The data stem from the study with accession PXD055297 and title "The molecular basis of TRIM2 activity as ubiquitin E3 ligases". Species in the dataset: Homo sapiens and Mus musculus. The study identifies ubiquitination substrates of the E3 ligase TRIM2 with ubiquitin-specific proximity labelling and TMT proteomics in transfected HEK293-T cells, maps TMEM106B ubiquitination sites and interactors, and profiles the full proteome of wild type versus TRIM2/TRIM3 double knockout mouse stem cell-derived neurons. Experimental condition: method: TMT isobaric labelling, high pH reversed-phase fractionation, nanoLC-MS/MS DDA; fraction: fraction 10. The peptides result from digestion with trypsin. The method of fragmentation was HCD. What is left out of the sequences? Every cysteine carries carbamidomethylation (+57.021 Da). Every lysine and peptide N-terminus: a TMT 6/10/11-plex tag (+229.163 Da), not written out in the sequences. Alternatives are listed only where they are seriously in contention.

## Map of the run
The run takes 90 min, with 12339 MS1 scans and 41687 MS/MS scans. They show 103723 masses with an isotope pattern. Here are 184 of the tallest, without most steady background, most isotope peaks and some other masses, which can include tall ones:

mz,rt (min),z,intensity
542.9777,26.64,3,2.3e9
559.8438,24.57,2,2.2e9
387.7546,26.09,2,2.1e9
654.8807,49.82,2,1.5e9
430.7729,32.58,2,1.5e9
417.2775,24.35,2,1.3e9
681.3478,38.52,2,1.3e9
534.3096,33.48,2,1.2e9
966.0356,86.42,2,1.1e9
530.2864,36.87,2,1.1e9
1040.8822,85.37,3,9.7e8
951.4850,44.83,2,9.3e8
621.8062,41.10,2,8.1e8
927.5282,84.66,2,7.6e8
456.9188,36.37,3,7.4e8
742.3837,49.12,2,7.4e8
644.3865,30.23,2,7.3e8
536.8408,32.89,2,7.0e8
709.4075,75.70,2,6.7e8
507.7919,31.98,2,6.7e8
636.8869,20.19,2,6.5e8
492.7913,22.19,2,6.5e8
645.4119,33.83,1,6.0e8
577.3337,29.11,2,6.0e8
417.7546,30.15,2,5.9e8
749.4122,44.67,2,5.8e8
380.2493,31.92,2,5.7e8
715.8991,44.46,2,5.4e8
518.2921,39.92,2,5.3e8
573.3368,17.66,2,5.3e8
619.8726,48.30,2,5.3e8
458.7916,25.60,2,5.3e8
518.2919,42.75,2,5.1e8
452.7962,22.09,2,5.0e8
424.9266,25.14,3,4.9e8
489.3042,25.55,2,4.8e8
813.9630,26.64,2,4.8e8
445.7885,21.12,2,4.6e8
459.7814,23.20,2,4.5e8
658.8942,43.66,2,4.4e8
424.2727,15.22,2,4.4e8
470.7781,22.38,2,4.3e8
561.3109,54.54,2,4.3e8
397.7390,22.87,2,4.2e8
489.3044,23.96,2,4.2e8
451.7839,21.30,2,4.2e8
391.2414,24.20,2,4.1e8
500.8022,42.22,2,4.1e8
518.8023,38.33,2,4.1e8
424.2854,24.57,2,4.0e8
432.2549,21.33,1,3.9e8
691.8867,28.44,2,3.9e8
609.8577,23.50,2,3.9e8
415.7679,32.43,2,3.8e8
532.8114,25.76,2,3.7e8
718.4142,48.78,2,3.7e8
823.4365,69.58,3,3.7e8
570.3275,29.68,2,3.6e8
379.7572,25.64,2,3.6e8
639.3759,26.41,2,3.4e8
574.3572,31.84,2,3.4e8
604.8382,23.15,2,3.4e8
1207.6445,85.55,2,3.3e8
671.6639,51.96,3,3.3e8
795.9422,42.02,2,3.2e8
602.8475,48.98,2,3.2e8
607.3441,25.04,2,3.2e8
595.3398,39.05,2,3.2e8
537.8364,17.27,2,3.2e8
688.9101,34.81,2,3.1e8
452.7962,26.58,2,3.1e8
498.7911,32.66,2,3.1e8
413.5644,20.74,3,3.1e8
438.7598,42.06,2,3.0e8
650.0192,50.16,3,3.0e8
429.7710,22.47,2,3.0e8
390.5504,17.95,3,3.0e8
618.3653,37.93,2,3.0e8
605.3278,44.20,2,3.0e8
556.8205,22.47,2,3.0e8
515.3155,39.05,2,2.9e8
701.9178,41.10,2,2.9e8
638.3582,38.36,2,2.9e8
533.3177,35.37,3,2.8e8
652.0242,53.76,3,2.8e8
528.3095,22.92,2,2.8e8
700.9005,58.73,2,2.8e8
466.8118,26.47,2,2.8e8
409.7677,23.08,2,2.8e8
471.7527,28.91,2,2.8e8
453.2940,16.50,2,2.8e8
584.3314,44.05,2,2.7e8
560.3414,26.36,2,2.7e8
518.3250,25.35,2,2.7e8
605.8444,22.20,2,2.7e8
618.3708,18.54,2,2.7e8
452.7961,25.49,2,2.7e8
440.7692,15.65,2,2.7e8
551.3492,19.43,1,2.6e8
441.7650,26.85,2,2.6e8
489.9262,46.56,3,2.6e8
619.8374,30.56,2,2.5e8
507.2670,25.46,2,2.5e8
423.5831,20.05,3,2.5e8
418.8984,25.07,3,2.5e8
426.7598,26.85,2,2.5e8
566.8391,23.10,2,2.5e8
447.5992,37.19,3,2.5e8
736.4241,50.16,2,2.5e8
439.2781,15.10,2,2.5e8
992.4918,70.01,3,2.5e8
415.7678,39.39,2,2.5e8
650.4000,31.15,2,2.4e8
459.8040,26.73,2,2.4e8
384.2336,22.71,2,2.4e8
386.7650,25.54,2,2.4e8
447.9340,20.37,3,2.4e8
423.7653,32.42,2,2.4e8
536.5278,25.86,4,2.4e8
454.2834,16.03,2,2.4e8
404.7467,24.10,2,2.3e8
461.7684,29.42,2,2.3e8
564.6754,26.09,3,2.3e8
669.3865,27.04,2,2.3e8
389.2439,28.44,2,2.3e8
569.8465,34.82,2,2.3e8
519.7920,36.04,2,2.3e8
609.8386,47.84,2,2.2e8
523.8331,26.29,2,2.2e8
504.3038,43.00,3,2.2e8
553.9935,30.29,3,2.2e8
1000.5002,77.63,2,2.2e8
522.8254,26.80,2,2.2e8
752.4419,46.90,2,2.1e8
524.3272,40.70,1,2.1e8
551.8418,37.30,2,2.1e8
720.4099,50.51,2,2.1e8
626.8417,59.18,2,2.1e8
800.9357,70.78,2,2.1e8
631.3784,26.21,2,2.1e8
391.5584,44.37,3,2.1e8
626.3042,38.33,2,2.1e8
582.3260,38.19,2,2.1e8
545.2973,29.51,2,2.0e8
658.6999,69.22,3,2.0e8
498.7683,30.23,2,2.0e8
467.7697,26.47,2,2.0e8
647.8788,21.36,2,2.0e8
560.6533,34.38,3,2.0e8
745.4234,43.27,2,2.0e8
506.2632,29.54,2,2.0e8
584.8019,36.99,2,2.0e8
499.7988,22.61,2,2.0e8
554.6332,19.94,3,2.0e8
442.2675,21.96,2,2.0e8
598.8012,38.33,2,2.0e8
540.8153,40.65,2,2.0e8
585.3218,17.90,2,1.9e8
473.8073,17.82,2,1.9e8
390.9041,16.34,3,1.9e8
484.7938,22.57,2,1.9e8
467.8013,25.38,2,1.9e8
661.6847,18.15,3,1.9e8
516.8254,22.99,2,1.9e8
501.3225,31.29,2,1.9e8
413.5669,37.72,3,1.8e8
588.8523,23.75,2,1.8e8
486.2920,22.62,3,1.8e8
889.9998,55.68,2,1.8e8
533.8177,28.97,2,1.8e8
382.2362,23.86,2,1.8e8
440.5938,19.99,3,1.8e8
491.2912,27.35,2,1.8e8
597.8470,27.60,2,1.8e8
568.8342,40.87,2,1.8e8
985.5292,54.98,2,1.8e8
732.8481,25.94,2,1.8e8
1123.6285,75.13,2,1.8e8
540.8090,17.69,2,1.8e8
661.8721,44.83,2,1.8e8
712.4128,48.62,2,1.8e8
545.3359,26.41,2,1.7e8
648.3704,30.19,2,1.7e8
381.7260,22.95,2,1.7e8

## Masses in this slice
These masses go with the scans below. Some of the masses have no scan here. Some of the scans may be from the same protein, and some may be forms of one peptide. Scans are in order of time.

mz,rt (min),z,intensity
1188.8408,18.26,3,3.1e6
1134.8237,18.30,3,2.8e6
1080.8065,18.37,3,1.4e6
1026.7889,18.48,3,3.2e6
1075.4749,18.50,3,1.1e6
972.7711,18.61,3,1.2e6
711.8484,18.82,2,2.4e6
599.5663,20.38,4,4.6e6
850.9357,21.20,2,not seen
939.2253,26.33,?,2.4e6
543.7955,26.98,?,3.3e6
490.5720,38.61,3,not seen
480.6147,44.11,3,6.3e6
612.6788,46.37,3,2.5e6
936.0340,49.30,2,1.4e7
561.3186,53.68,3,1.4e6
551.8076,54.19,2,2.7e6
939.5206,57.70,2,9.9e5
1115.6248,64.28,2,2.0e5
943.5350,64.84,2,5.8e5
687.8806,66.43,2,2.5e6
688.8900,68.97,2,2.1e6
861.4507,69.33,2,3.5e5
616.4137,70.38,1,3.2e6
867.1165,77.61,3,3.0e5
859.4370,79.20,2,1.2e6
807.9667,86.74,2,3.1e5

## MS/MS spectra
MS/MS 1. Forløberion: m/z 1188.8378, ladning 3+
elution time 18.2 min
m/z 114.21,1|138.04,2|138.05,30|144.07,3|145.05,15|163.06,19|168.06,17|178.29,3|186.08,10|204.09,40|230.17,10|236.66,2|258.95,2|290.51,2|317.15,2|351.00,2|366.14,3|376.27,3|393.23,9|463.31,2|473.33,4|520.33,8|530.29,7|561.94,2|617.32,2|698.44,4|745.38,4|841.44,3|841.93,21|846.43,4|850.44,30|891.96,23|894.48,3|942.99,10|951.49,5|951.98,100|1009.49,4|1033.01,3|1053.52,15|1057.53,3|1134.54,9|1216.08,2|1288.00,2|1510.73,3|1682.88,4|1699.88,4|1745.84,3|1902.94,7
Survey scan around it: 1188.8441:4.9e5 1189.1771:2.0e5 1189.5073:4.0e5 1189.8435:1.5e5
Best candidate: YHSQTYGN[Glycan:HexNAc2Hex9]GSK
Probability correct: 0.90
Other possibilities: none close
Matched peaks:
  951.98 Y1^2
  204.09 oxonium HexNAc
  138.05 oxonium HexNAc fragment
  850.44 Y0^2
  168.06 oxonium HexNAc-2H2O
  1053.52 Y2^2
  186.08 oxonium HexNAc-H2O
  230.17 cleaved tag
  1134.54 Y3^2
  393.23 b1
  520.33 y3
  530.29 b2
  1902.94 Y1
  1009.49 b6
  745.38 b4
  1699.88 Y0
  846.43 b5
  144.07 oxonium HexNAc fragment
  366.14 oxonium HexHexNAc
  376.27 y1
  463.31 y2
  617.32 b3

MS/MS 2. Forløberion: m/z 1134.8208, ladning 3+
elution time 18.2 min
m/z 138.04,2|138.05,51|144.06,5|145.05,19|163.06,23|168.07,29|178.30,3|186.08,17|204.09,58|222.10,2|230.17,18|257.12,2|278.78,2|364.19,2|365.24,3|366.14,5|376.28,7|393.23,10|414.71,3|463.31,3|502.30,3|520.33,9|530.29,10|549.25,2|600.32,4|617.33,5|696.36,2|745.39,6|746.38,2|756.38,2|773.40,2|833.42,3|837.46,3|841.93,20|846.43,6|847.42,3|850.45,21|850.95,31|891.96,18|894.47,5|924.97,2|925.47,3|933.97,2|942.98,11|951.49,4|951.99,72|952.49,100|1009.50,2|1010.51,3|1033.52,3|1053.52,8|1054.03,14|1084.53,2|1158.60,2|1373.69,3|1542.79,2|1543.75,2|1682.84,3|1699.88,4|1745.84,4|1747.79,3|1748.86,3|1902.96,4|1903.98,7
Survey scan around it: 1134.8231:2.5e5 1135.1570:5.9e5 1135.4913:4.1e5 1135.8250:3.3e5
Best candidate: YHSQTYGN[Glycan:HexNAc2Hex8]GSK
Probability correct: 0.90
Other possibilities: none close
Matched peaks:
  952.49 Y1^2 M+1
  951.99 Y1^2
  204.09 oxonium HexNAc
  138.05 oxonium HexNAc fragment
  850.95 Y0^2 M+1
  168.07 oxonium HexNAc-2H2O
  850.45 Y0^2
  230.17 cleaved tag
  186.08 oxonium HexNAc-H2O
  530.29 b2
  393.23 b1
  520.33 y3
  1053.52 Y2^2
  376.28 y1
  745.39 b4
  846.43 b5
  144.06 oxonium HexNAc fragment
  366.14 oxonium HexHexNAc
  1699.88 Y0
  1902.96 Y1
  414.71 b5-H2O^2
  463.31 y2
  365.24 a1
  502.30 a2
  1009.50 b6
  364.19 b4-H2O^2

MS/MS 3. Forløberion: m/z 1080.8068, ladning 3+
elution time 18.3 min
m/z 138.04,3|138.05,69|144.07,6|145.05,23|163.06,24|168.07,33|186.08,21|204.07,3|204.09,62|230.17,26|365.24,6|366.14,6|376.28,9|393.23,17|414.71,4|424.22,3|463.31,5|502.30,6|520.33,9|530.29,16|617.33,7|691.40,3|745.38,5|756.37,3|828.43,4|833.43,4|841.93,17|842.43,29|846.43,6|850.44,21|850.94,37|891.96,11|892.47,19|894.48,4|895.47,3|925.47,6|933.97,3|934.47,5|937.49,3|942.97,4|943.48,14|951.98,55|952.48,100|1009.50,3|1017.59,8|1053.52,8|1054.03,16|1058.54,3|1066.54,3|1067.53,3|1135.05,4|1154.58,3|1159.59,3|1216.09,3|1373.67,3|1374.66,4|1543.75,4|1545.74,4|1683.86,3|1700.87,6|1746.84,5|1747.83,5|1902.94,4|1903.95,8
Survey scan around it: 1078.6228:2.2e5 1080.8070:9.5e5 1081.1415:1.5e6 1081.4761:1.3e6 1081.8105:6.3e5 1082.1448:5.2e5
Best candidate: YHSQTYGN[Glycan:HexNAc2Hex7]GSK
Probability correct: 0.90
Other possibilities: none close
Matched peaks:
  952.48 Y1^2 M+1
  138.05 oxonium HexNAc fragment
  204.09 oxonium HexNAc
  951.98 Y1^2
  850.94 Y0^2 M+1
  168.07 oxonium HexNAc-2H2O
  230.17 cleaved tag
  850.44 Y0^2
  186.08 oxonium HexNAc-H2O
  393.23 b1
  1054.03 Y2^2 M+1
  530.29 b2
  376.28 y1
  520.33 y3
  1053.52 Y2^2
  617.33 b3
  144.07 oxonium HexNAc fragment
  366.14 oxonium HexHexNAc
  846.43 b5
  502.30 a2
  365.24 a1
  745.38 b4
  463.31 y2
  414.71 b5-H2O^2
  828.43 b5-H2O
  1009.50 b6
  937.49 y7-H2O
  691.40 y5

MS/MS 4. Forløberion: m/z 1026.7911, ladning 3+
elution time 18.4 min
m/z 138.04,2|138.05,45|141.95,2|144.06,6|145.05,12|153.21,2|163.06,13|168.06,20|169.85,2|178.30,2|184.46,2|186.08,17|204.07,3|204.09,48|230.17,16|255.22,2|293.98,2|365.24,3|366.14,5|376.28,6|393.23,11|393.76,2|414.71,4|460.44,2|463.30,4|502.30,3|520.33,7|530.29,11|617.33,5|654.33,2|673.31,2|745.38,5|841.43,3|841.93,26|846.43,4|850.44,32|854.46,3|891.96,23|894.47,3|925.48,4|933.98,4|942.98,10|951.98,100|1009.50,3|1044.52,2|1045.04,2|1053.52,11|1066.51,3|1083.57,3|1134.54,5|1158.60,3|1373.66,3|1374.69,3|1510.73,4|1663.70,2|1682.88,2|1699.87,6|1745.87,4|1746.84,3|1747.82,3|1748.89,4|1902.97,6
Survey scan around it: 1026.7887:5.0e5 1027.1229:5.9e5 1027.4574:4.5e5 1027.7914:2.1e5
Best candidate: YHSQTYGN[Glycan:HexNAc2Hex6]GSK
Probability correct: 0.90
Other possibilities: none close
Matched peaks:
  951.98 Y1^2
  204.09 oxonium HexNAc
  138.05 oxonium HexNAc fragment
  850.44 Y0^2
  168.06 oxonium HexNAc-2H2O
  186.08 oxonium HexNAc-H2O
  230.17 cleaved tag
  1053.52 Y2^2
  530.29 b2
  393.23 b1
  520.33 y3
  1699.87 Y0
  376.28 y1
  1902.97 Y1
  144.06 oxonium HexNAc fragment
  745.38 b4
  617.33 b3
  1134.54 Y3^2
  366.14 oxonium HexHexNAc
  414.71 b5-H2O^2
  846.43 b5
  463.30 y2
  502.30 a2
  1009.50 b6
  365.24 a1
  1066.51 b7
  854.46 y6
  1083.57 y8
  654.33 y10^2

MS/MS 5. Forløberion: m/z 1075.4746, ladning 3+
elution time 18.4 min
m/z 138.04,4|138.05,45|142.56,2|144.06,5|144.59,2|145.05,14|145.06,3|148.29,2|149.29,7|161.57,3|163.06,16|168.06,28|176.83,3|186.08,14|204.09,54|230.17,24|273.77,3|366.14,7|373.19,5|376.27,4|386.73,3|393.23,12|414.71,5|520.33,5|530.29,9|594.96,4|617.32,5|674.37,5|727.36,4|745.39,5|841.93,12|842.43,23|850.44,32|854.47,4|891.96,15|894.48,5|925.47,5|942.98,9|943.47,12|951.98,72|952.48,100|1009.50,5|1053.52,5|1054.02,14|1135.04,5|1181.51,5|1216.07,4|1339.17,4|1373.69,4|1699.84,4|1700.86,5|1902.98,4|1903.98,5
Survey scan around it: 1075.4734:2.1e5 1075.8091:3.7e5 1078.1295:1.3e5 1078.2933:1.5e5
Best candidate: YHSQTYGNGSK, glycosylated (about 1525 Da of glycan, composition uncertain)
Probability correct: 0.90
Other possibilities: none close
Matched peaks:
  952.48 Y1^2 M+1
  951.98 Y1^2
  204.09 oxonium HexNAc
  138.05 oxonium HexNAc fragment
  850.44 Y0^2
  168.06 oxonium HexNAc-2H2O
  230.17 cleaved tag
  186.08 oxonium HexNAc-H2O
  393.23 b1
  530.29 b2
  366.14 oxonium HexHexNAc
  520.33 y3
  414.71 b5-H2O^2
  1903.98 Y1 M+1
  1009.50 b6
  617.32 b3
  144.06 oxonium HexNAc fragment
  373.19 b4^2
  745.39 b4
  674.37 y5-NH3
  1053.52 Y2^2
  376.27 y1
  854.47 y6
  1902.98 Y1
  145.06 internal GS

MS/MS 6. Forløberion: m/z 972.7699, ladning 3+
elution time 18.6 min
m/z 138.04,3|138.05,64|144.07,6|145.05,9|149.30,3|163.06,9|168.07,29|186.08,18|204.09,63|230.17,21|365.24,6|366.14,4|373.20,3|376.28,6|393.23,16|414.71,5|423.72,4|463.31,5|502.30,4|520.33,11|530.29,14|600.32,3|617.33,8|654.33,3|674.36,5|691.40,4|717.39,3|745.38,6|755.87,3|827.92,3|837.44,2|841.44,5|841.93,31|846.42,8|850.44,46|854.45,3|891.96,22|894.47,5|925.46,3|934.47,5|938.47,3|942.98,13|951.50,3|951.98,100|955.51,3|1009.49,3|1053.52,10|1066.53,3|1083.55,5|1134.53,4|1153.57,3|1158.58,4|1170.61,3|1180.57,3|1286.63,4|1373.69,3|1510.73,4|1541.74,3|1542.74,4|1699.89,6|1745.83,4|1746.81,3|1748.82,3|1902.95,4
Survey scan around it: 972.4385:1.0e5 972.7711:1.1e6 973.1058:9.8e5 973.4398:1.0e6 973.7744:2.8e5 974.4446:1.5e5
Best candidate: YHSQTYGN[Glycan:HexNAc2Hex5]GSK
Probability correct: 0.90
Other possibilities: none close
Matched peaks:
  951.98 Y1^2
  138.05 oxonium HexNAc fragment
  204.09 oxonium HexNAc
  850.44 Y0^2
  168.07 oxonium HexNAc-2H2O
  230.17 cleaved tag
  186.08 oxonium HexNAc-H2O
  393.23 b1
  530.29 b2
  520.33 y3
  1053.52 Y2^2
  617.33 b3
  846.42 b5
  376.28 y1
  745.38 b4
  365.24 a1
  1699.89 Y0
  144.07 oxonium HexNAc fragment
  463.31 y2
  674.36 y5-NH3
  414.71 b5-H2O^2
  1083.55 y8
  1902.95 Y1
  502.30 a2
  423.72 b5^2
  691.40 y5
  1134.53 Y3^2
  366.14 oxonium HexHexNAc
  1170.61 y9
  854.45 y6
  1153.57 y9-NH3
  938.47 y7-NH3
  1009.49 b6
  717.39 a4
  1180.57 b8
  373.20 b4^2
  1066.53 b7
  955.51 y7
  654.33 y10^2
  837.44 y6-NH3

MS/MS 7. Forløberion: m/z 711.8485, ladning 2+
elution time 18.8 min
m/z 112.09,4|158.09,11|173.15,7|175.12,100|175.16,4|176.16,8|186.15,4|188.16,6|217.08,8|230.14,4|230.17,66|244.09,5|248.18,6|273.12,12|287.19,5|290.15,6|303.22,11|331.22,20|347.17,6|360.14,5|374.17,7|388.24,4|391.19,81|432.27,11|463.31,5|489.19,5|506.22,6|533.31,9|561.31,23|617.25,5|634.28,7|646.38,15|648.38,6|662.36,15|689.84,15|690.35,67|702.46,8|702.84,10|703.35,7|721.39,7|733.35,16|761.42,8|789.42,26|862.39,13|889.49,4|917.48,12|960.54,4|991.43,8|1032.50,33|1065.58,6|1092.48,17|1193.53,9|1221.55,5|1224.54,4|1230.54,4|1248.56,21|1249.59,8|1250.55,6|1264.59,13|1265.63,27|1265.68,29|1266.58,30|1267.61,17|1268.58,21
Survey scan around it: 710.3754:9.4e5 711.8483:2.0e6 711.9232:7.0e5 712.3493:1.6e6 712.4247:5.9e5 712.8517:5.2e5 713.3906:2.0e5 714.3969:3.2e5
Best candidate: TTEEVQDTDR
Probability correct: 0.99
Other possibilities: none close
Matched peaks:
  175.12 y1
  391.19 y3
  690.35 b4
  230.17 cleaved tag
  1032.50 b7
  789.42 b5
  561.31 b3
  331.22 b1
  1092.48 y9
  733.35 y6
  662.36 a4
  862.39 y7
  917.48 b6
  273.12 y2-NH3
  158.09 y1-NH3
  432.27 b2
  303.22 a1
  702.84 precursor-H2O^2
  533.31 a3
  761.42 a5
  991.43 y8
  217.08 internal DT
  374.17 y3-NH3
  634.28 y5
  506.22 y4
  290.15 y2
  617.25 y5-NH3
  360.14 internal TEE
  489.19 y4-NH3
  244.09 internal QD
  889.49 a6
  112.09 imm R-NH3

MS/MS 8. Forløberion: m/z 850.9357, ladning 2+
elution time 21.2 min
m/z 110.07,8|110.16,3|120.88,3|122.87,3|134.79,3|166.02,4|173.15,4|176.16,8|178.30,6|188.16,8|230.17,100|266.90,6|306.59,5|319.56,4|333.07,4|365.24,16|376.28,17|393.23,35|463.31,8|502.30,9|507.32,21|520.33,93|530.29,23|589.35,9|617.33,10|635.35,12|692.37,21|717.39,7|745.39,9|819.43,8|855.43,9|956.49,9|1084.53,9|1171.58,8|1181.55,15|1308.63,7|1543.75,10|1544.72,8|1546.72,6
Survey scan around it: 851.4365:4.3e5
Best candidate: YHSQTYGN[Deamidated]GSK
Probability correct: 0.99
Other possibilities: none close
Matched peaks:
  230.17 cleaved tag
  520.33 y3
  393.23 b1
  530.29 b2
  692.37 y5
  376.28 y1
  365.24 a1
  1181.55 b8
  635.35 y4
  617.33 b3
  855.43 y6
  745.39 b4
  1084.53 y8
  502.30 a2
  956.49 y7
  463.31 y2
  110.07 imm H
  1171.58 y9
  717.39 a4
  1308.63 y10

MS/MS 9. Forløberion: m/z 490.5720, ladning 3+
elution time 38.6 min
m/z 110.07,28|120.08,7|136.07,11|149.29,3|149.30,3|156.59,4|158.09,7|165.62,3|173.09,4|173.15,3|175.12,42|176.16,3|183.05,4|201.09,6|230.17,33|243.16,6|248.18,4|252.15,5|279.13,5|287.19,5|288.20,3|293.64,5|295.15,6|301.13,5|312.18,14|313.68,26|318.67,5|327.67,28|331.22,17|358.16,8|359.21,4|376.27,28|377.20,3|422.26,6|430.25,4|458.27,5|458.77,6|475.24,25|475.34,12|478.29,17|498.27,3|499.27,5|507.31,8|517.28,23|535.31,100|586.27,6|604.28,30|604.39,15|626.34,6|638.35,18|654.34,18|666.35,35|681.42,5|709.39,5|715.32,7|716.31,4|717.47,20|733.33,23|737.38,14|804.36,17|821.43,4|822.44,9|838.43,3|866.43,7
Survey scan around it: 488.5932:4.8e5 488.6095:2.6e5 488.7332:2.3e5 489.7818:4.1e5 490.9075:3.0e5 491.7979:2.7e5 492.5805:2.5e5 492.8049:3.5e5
Best candidate: TFGMAEEYHR
Probability correct: 0.99
Other possibilities: none close
Matched peaks:
  535.31 b3
  175.12 y1
  666.35 b4
  230.17 cleaved tag
  604.28 y4
  110.07 imm H
  475.24 y3
  733.33 y5
  638.35 a4
  804.36 y6
  478.29 b2
  331.22 b1
  737.38 b5
  312.18 y2
  136.07 imm Y
  358.16 y5-H2O^2
  507.31 a3
  715.32 y5-H2O
  158.09 y1-NH3
  120.08 imm F
  866.43 b6
  295.15 y2-NH3
  586.27 y4-H2O
  201.09 internal AE
  301.13 internal YH
  293.64 y4-H2O^2
  709.39 a5
  156.59 y2^2
  173.09 internal AE-CO
  838.43 a6

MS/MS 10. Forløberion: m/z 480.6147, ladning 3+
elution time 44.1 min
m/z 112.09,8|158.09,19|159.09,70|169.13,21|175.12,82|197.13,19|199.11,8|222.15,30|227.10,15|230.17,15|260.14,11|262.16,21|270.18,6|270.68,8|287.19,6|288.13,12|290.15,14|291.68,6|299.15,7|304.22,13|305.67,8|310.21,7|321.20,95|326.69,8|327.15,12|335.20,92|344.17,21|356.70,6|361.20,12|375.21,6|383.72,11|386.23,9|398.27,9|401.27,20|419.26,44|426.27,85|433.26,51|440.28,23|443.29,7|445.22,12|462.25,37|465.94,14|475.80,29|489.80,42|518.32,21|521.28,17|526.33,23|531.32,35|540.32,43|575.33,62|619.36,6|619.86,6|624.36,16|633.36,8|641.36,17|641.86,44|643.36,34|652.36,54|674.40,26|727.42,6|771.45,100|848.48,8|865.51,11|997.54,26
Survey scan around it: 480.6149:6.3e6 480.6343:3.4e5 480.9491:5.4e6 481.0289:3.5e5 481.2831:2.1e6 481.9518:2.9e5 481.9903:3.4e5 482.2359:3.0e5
Best candidate: GRPEPVITWR
Probability correct: 0.99
Other possibilities: none close
Matched peaks:
  771.45 y6
  335.20 b4^2
  426.27 b2-NH3
  175.12 y1
  159.09 imm W
  575.33 y4
  652.36 b4-NH3
  433.26 b6^2
  540.32 b8^2
  489.80 b7^2
  462.25 y3
  531.32 b8-H2O^2
  222.15 b2^2
  674.40 y5
  997.54 y8
  262.16 b3-NH3^2
  169.13 internal PV-CO
  344.17 y2-NH3
  158.09 y1-NH3
  197.13 internal PV
  230.17 cleaved tag
  227.10 internal PE
  361.20 y2
  288.13 internal TW
  445.22 y3-NH3
  383.72 b5^2
  260.14 internal TW-CO
  865.51 b6
  386.23 y6^2
  326.69 b4-NH3^2
  112.09 imm R-NH3
  199.11 internal PE-CO
  270.68 b3^2
  848.48 b6-NH3
  310.21 internal PVI
  443.29 b2
  375.21 b5-NH3^2
  287.19 b1

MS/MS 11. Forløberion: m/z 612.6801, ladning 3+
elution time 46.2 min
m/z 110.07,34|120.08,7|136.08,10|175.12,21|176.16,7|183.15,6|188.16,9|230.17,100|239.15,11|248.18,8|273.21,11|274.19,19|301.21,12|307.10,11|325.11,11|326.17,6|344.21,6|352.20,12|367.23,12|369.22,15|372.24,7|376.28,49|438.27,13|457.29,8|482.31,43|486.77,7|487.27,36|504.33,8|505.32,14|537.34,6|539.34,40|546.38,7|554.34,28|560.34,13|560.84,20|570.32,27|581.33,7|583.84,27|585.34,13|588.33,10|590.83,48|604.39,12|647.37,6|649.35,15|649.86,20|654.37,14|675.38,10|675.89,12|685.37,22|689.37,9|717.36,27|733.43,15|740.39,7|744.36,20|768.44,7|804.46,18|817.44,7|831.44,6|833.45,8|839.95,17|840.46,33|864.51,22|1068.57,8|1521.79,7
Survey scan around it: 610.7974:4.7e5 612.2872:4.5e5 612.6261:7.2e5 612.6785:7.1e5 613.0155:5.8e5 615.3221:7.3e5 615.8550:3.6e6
Best candidate: AADTEVRPLDYK
Probability correct: 0.99
Other possibilities: none close
Matched peaks:
  230.17 cleaved tag
  376.28 y1
  539.34 y2
  487.27 b3
  717.36 b5
  864.51 y5
  649.86 b10^2 M+1
  649.35 b10^2
  654.37 y3
  560.34 y7^2
  301.21 b1
  675.89 y9^2 M+1
  273.21 a1
  136.08 imm Y
  675.38 y9^2
  588.33 b4
  689.37 a5
  372.24 b2
  486.77 b7^2
  326.17 internal PLD

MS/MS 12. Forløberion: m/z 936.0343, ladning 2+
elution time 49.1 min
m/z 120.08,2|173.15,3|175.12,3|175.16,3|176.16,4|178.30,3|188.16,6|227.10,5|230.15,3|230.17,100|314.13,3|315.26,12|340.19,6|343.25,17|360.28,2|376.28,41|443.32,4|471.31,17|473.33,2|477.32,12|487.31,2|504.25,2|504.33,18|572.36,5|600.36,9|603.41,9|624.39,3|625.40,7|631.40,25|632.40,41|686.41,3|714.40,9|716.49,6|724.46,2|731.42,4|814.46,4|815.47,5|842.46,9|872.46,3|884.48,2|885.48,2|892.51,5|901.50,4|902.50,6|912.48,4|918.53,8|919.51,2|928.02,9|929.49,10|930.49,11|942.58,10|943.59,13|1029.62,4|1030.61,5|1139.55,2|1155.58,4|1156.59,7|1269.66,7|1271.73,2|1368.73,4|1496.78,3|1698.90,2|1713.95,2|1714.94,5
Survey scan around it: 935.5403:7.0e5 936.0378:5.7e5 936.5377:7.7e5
Best candidate: LQENQSPELVQK
Probability correct: 0.99
Other possibilities: none close
Matched peaks:
  230.17 cleaved tag
  376.28 y1
  504.33 y2
  343.25 b1
  471.31 b2
  315.26 a1
  930.49 b6 M+1
  942.58 y6
  929.49 b6
  603.41 y3
  714.40 b4
  842.46 b5
  600.36 b3
  716.49 y4
  340.19 internal PEL
  1030.61 y7 M+1
  572.36 a3
  1029.62 y7
  814.46 a5
  1155.58 b8
  901.50 a6
  443.32 a2
  314.13 internal SPE
  686.41 a4
  487.31 y2-NH3
  1271.73 y9

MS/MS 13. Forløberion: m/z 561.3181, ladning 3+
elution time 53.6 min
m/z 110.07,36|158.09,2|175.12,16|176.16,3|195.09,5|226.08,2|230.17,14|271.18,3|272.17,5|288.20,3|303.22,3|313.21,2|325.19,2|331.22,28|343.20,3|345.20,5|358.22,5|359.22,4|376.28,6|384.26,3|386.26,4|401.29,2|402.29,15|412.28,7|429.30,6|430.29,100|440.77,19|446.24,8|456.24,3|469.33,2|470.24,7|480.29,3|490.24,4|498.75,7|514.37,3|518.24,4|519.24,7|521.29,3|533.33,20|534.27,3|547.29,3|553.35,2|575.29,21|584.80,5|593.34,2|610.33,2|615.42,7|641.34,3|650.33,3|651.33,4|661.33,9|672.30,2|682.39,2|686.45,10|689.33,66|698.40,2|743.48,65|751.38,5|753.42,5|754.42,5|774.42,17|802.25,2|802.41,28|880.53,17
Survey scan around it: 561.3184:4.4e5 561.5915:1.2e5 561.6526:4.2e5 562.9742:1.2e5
Best candidate: DTENIHGATLLLR
Probability correct: 0.99
Other possibilities: none close
Matched peaks:
  689.33 b4
  743.48 y7
  110.07 imm H
  802.41 b5
  575.29 b3
  440.77 y8^2
  880.53 y8
  774.42 a5
  175.12 y1
  230.17 cleaved tag
  686.45 y6
  661.33 a4
  446.24 b2
  498.75 b7^2
  615.42 y5
  470.24 b6^2
  584.80 b9^2
  754.42 b12^2
  195.09 internal HG
  345.20 b1
  490.24 b7-NH3^2
  288.20 y2
  343.20 internal GATL
  271.18 y2-NH3
  514.37 y4
  384.26 y3-NH3
  534.27 b8^2
  641.34 b10^2
  547.29 a3
  672.30 b4-NH3
  401.29 y3
  158.09 y1-NH3

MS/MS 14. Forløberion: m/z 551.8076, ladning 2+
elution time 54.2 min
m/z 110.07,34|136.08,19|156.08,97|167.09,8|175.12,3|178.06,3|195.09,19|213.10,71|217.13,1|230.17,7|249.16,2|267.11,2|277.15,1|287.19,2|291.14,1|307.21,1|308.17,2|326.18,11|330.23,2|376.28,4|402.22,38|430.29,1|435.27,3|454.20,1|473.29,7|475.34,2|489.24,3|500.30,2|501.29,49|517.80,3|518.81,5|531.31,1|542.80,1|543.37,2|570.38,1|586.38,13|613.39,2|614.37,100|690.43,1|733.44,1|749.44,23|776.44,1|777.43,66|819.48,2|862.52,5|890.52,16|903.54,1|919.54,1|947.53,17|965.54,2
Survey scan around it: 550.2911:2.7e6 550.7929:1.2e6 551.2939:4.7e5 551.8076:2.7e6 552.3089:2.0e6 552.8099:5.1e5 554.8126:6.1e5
Best candidate: GDVLYLGH
Probability correct: 0.99
Other possibilities: none close
Matched peaks:
  614.37 b4
  156.08 y1
  213.10 y2
  777.43 b5
  501.29 b3
  402.22 b2
  110.07 imm H
  749.44 a5
  136.08 imm Y
  195.09 y2-H2O
  947.53 b7
  890.52 b6
  586.38 a4
  326.18 y3
  473.29 a3
  230.17 cleaved tag
  862.52 a6
  489.24 y4
  249.16 internal LY-CO
  287.19 b1
  308.17 y3-H2O
  542.80 precursor-H2O^2
  277.15 internal LY
  919.54 a7

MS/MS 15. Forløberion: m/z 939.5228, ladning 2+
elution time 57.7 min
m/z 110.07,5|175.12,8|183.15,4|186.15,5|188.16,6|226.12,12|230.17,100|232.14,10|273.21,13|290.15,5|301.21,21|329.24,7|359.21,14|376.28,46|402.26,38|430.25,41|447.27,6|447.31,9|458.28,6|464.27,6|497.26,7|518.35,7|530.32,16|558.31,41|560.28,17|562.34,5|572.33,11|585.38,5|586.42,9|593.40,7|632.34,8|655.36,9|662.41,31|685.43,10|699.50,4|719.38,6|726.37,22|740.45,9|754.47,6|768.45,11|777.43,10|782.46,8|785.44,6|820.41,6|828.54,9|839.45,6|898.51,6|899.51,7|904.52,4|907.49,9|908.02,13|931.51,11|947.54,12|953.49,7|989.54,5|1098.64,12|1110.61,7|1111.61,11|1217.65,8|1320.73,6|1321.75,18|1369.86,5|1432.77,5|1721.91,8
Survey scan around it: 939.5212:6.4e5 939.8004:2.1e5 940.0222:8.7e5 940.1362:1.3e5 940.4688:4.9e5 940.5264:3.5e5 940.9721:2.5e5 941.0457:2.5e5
Best candidate: AEQPLYGLDGSAAK
Probability correct: 0.99
Other possibilities: none close
Matched peaks:
  230.17 cleaved tag
  376.28 y1
  430.25 b2
  558.31 b3
  402.26 a2
  662.41 y5
  301.21 b1
  530.32 a3
  273.21 a1
  226.12 internal QP
  947.54 y8
  768.45 b5
  931.51 b6
  777.43 y6
  655.36 b4
  447.31 y2
  740.45 a5
  1110.61 y9
  518.35 y3
  1320.73 y11

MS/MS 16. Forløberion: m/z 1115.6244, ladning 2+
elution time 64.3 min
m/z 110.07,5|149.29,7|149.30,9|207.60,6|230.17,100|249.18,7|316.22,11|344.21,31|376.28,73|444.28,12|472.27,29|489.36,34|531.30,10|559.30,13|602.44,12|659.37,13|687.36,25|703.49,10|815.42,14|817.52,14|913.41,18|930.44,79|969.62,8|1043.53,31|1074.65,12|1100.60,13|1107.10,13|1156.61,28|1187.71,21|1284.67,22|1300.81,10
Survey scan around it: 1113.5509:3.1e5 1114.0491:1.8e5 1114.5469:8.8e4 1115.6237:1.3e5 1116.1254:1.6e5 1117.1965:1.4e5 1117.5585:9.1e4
Best candidate: NQSQQDILQENTILK
Probability correct: 0.99
Other possibilities: none close
Matched peaks:
  230.17 cleaved tag
  930.44 b6
  376.28 y1
  489.36 y2
  1043.53 b7
  344.21 b1
  472.27 b2
  1156.61 b8
  687.36 b4
  1284.67 b9
  1187.71 y8
  913.41 b6-NH3
  815.42 b5
  817.52 y5
  559.30 b3
  1107.10 precursor-NH3^2
  659.37 a4
  1074.65 y7
  444.28 a2
  602.44 y3
  316.22 a1
  531.30 a3
  703.49 y4
  1300.81 y9

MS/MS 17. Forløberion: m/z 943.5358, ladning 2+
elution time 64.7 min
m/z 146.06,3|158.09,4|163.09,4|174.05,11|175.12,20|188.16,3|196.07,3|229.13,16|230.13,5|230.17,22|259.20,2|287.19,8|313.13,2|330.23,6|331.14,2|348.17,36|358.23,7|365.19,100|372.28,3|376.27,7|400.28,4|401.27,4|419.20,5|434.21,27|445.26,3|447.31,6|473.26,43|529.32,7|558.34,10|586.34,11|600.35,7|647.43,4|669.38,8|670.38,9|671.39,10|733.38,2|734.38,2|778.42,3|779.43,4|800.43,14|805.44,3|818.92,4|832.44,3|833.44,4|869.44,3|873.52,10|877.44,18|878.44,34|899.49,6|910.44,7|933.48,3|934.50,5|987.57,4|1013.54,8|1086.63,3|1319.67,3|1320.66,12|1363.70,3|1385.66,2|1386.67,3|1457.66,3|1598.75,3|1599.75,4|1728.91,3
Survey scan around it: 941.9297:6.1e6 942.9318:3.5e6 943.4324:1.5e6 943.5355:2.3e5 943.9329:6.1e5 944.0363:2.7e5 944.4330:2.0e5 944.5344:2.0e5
Best candidate: GLEAAEVNPESLAK
Probability correct: 0.99
Other possibilities: none close
Matched peaks:
  230.17 cleaved tag
  800.43 b6
  671.39 b5
  873.52 y6
  670.38 y11-H2O^2
  1013.54 b8
  287.19 b1
  529.32 b3
  600.35 b4
  376.27 y1
  899.49 b7
  447.31 y2
  400.28 b2
  987.57 y7
  647.43 y4
  372.28 a2
  1086.63 y8
  259.20 a1

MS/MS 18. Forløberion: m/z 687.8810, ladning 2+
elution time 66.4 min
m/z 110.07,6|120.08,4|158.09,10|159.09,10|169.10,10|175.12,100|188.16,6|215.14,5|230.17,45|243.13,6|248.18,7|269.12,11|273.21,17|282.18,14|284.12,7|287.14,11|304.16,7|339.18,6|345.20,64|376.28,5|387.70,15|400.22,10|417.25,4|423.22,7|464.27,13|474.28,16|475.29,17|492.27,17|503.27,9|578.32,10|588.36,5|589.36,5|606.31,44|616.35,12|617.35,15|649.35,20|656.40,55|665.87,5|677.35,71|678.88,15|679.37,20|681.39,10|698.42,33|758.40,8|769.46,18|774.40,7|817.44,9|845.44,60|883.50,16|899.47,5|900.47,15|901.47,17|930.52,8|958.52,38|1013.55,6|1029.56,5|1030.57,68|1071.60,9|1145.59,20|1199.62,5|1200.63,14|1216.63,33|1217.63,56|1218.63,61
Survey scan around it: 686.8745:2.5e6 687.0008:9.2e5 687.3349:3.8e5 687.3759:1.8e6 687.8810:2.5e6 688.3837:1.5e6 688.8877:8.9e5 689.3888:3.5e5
Best candidate: DFNAPALLER
Probability correct: 0.99
Other possibilities: none close
Matched peaks:
  175.12 y1
  677.35 b4
  1030.57 y9
  345.20 b1
  845.44 b6
  230.17 cleaved tag
  606.31 b3
  958.52 b7
  698.42 y6
  649.35 a4
  679.37 precursor-NH3^2
  769.46 y7
  492.27 b2
  883.50 y8
  678.88 precursor-H2O^2
  282.18 internal PAL
  464.27 a2
  287.14 y2-NH3
  158.09 y1-NH3
  400.22 y3-NH3
  169.10 internal AP
  578.32 a3
  681.39 y6-NH3
  817.44 a6
  1071.60 b8
  930.52 a7
  304.16 y2
  774.40 b5
  243.13 internal LE
  215.14 internal LE-CO
  417.25 y3
  120.08 imm F
Likely interfering peptide: DTGIPADIWR [z=2] - y3 474.28, b3 503.27, b4 616.35, b7 899.47

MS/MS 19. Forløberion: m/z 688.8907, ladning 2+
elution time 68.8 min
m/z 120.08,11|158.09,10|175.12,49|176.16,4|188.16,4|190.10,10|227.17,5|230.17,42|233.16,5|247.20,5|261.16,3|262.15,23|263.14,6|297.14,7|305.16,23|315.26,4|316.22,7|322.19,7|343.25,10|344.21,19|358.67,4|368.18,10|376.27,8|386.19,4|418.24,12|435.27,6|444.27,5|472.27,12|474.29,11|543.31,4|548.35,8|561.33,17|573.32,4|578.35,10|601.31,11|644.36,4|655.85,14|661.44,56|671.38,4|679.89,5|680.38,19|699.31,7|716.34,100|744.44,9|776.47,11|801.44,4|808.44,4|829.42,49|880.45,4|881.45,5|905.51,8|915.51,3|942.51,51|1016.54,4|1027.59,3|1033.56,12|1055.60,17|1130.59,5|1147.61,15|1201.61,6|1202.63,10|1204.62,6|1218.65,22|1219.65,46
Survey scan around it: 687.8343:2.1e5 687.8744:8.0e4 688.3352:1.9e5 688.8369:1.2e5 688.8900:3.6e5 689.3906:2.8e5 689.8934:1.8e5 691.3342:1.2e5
Best candidate: NQEDILLFR
Probability correct: 0.65
Other possibilities: NQEDIILFR (0.30)
Matched peaks (best match):
  716.34 b4
  661.44 y5
  942.51 b6
  829.42 b5
  175.12 y1
  230.17 cleaved tag
  305.16 y2-NH3
  344.21 b1
  680.38 precursor-NH3^2
  1055.60 b7
  1033.56 y8
  472.27 b2
  418.24 y3-NH3
  120.08 imm F
  601.31 b3
  776.47 y6
  158.09 y1-NH3
  548.35 y4
  905.51 y7
  322.19 y2
  699.31 b4-NH3
  316.22 a1
  435.27 y3
  227.17 internal IL
  233.16 internal LF-CO
  444.27 a2
  679.89 precursor-H2O^2
  573.32 a3
  1016.54 y8-NH3
  261.16 internal LF
  1027.59 a7

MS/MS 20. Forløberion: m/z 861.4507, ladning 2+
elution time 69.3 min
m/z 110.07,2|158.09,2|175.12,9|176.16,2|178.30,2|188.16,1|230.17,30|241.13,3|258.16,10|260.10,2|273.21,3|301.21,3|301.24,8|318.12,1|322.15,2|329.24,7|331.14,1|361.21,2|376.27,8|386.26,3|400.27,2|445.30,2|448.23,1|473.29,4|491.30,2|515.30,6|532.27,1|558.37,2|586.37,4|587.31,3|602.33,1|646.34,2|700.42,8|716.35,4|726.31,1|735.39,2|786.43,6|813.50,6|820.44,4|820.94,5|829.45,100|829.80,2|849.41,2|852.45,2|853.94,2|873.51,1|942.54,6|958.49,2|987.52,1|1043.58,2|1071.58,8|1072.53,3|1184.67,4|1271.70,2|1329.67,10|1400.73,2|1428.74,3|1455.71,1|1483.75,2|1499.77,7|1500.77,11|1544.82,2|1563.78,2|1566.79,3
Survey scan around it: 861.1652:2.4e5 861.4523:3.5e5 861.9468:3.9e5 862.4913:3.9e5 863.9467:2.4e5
Best candidate: VGSLNLEELSEM[Oxidation]R
Probability correct: 0.99
Other possibilities: none close
Matched peaks:
  829.45 precursor-CH4SO^2
  230.17 cleaved tag
  1329.67 y12-CH4SO
  258.16 y2-CH4SO
  175.12 y1
  700.42 b5
  1071.58 b8
  301.24 a1
  329.24 b1
  942.54 b7
  813.50 b6
  716.35 y6-CH4SO
  473.29 b3
  1184.67 b9
  586.37 b4
  386.26 b2
  587.31 y5-CH4SO
  852.45 precursor-H2O^2
  958.49 y8-CH4SO
  158.09 y1-NH3
  1400.73 b11
  445.30 a3
  1271.70 b10
  322.15 y2

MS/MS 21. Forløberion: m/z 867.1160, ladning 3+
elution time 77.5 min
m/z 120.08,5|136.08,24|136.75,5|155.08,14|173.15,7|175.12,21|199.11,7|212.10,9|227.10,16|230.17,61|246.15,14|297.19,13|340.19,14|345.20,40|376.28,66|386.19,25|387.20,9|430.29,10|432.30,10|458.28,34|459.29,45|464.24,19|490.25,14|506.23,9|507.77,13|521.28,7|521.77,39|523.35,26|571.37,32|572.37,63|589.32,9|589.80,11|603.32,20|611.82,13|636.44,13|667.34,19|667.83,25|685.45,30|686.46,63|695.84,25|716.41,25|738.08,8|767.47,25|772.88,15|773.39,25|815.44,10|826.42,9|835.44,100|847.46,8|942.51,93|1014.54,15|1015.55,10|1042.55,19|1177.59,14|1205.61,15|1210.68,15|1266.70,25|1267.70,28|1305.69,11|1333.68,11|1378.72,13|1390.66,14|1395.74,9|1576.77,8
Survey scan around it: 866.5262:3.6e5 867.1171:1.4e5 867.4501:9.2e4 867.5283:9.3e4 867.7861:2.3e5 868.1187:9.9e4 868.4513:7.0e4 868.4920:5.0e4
Best candidate: REEETPAYQGPGIPELLSPMR
Probability correct: 0.99
Other possibilities: none close
Matched peaks:
  942.51 y8
  230.17 cleaved tag
  521.77 b7^2
  1267.70 y12 M+1
  773.39 b4
  386.19 y3-NH3
  1266.70 y12
  695.84 b10^2
  716.41 y6
  667.83 b9^2 M+1
  136.08 imm Y
  175.12 y1
  603.32 y5
  1042.55 b7
  667.34 b9^2
  772.88 b12^2
  1205.61 b8
  1014.54 a7
  490.25 y4
  1390.66 b10
  340.19 internal IPE
  1333.68 b9
  387.20 b4^2

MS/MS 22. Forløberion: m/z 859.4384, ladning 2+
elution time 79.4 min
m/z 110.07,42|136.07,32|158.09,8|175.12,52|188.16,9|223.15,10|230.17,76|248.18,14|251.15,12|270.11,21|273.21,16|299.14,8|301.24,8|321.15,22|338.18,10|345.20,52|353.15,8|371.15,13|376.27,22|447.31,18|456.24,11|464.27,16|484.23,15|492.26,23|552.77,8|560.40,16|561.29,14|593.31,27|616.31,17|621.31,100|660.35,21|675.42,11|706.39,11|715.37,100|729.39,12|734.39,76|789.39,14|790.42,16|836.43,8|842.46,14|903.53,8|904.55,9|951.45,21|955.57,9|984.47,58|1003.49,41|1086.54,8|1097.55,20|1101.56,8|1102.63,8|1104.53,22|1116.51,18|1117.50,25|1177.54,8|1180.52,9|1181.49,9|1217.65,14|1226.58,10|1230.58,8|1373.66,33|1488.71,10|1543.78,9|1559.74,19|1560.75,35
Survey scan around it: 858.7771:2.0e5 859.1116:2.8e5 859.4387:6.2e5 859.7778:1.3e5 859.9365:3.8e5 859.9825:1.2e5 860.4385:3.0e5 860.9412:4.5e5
Best candidate: DFELPGDTLYYR
Probability correct: 0.99
Other possibilities: none close
Matched peaks:
  621.31 b3
  715.37 y5
  734.39 b4
  230.17 cleaved tag
  984.47 y8
  345.20 b1
  175.12 y1
  1003.49 b7
  1373.66 y11
  136.07 imm Y
  593.31 a3
  492.26 b2
  321.15 y2-NH3
  1104.53 b8
  270.11 internal PGD
  1097.55 y9
  464.27 a2
  484.23 y8-NH3^2
  371.15 internal PGDT
  706.39 a4
  338.18 y2
  158.09 y1-NH3
Likely interfering peptide: AMEVEM[Oxidation]EDLHLQIDDIAK [z=3] - y1 376.27, y2 447.31, y3 560.40, b3 561.29, b4 660.35, y4 675.42, b5 789.39, y6 903.53

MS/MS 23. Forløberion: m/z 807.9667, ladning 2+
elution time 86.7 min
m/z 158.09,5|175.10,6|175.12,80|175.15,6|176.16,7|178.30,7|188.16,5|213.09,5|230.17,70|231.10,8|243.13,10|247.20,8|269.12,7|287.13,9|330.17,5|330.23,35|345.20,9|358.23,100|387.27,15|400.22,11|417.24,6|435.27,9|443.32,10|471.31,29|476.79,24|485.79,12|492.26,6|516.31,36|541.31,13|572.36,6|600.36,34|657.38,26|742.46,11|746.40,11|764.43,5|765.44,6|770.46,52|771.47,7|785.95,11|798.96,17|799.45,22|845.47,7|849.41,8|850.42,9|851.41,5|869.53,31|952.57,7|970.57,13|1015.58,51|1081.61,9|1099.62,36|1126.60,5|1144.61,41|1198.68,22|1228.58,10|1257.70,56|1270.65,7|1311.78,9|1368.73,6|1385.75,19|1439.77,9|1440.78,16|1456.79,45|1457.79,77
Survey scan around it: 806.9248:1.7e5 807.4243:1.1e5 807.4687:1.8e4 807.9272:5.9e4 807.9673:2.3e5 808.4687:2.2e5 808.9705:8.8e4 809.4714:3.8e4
Best candidate: QIEGLVTEVLER
Probability correct: 0.99
Other possibilities: none close
Matched peaks:
  358.23 b1
  175.12 y1
  230.17 cleaved tag
  1257.70 y11
  770.46 b5
  1015.58 y9
  1144.61 y10
  516.31 y4
  1099.62 b8
  330.23 a1
  600.36 b3
  869.53 b6
  471.31 b2
  657.38 b4
  1198.68 b9
  799.45 precursor-NH3^2
  798.96 precursor-H2O^2
  970.57 b7
  742.46 a5
  746.40 y6
  400.22 y3-NH3
  443.32 a2
  243.13 internal IE
  287.13 y2-NH3
  1311.78 b10
  1081.61 b8-H2O
  231.10 internal TE
  952.57 b7-H2O
  845.47 y7
  572.36 a3
  417.24 y3
  330.17 internal VTE
  1126.60 y10-H2O
  213.09 internal TE-H2O
  158.09 y1-NH3

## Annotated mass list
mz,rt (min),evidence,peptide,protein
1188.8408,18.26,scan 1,YHSQTYGN[Glycan:HexNAc2Hex9]GSK,Os9
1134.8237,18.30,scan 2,YHSQTYGN[Glycan:HexNAc2Hex8]GSK,Os9
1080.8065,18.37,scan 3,YHSQTYGN[Glycan:HexNAc2Hex7]GSK,Os9
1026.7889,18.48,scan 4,YHSQTYGN[Glycan:HexNAc2Hex6]GSK,Os9
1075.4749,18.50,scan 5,YHSQTYGNGSK carrying about 1525 Da of N-glycan of unsettled composition,Os9
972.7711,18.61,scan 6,YHSQTYGN[Glycan:HexNAc2Hex5]GSK,Os9
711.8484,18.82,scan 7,TTEEVQDTDR,Os9
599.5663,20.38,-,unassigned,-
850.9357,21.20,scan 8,YHSQTYGN[Deamidated]GSK,Os9
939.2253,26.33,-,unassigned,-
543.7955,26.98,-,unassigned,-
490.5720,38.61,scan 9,TFGMAEEYHR,Nup93
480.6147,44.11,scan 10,GRPEPVITWR,Lsamp
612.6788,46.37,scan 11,AADTEVRPLDYK,Zzef1
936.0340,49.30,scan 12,LQENQSPELVQK,Os9
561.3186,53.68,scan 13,DTENIHGATLLLR,Zzef1
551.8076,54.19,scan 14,GDVLYLGH,Os9
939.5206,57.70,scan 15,AEQPLYGLDGSAAK,Tlk2
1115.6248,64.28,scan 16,NQSQQDILQENTILK,Tlk2 (or a close relative)
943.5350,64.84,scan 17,GLEAAEVNPESLAK,Zzef1
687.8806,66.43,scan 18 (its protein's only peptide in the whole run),DFNAPALLER,Fiz1 (rests on one peptide)
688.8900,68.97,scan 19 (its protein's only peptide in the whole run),NQEDILLFR (I or L uncertain),Upf3b (rests on one peptide)
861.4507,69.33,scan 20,VGSLNLEELSEM[Oxidation]R,Os9
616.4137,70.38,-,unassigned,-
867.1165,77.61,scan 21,REEETPAYQGPGIPELLSPMR,Os9
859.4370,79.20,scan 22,DFELPGDTLYYR,Zzef1
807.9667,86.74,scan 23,QIEGLVTEVLER,Os9

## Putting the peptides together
- Scans 1, 2, 3, 4, 5, 6, 7, 8, 12, 14, 20, 21 and 23: 7 peptides of Protein OS-9 (Os9, Q8K2C7). These scans cover residues 28-40, 86-106, 140-147, 170-180, 272-281, 509-520 and 576-587 of its 672 residues.
- Scans 11, 13, 17 and 22: 4 peptides of Zinc finger ZZ-type and EF-hand domain-containing protein 1 (Zzef1, Q5SSH7). These scans cover residues 722-734, 1405-1418, 2001-2012 and 2730-2741 of its 2924 residues.
- Scans 15 and 16: 2 peptides of Serine/threonine-protein kinase tousled-like 2 (Tlk2, O55047). These scans cover residues 92-105 and 630-644 of its 718 residues. 1 of the peptides could also come from a close relative.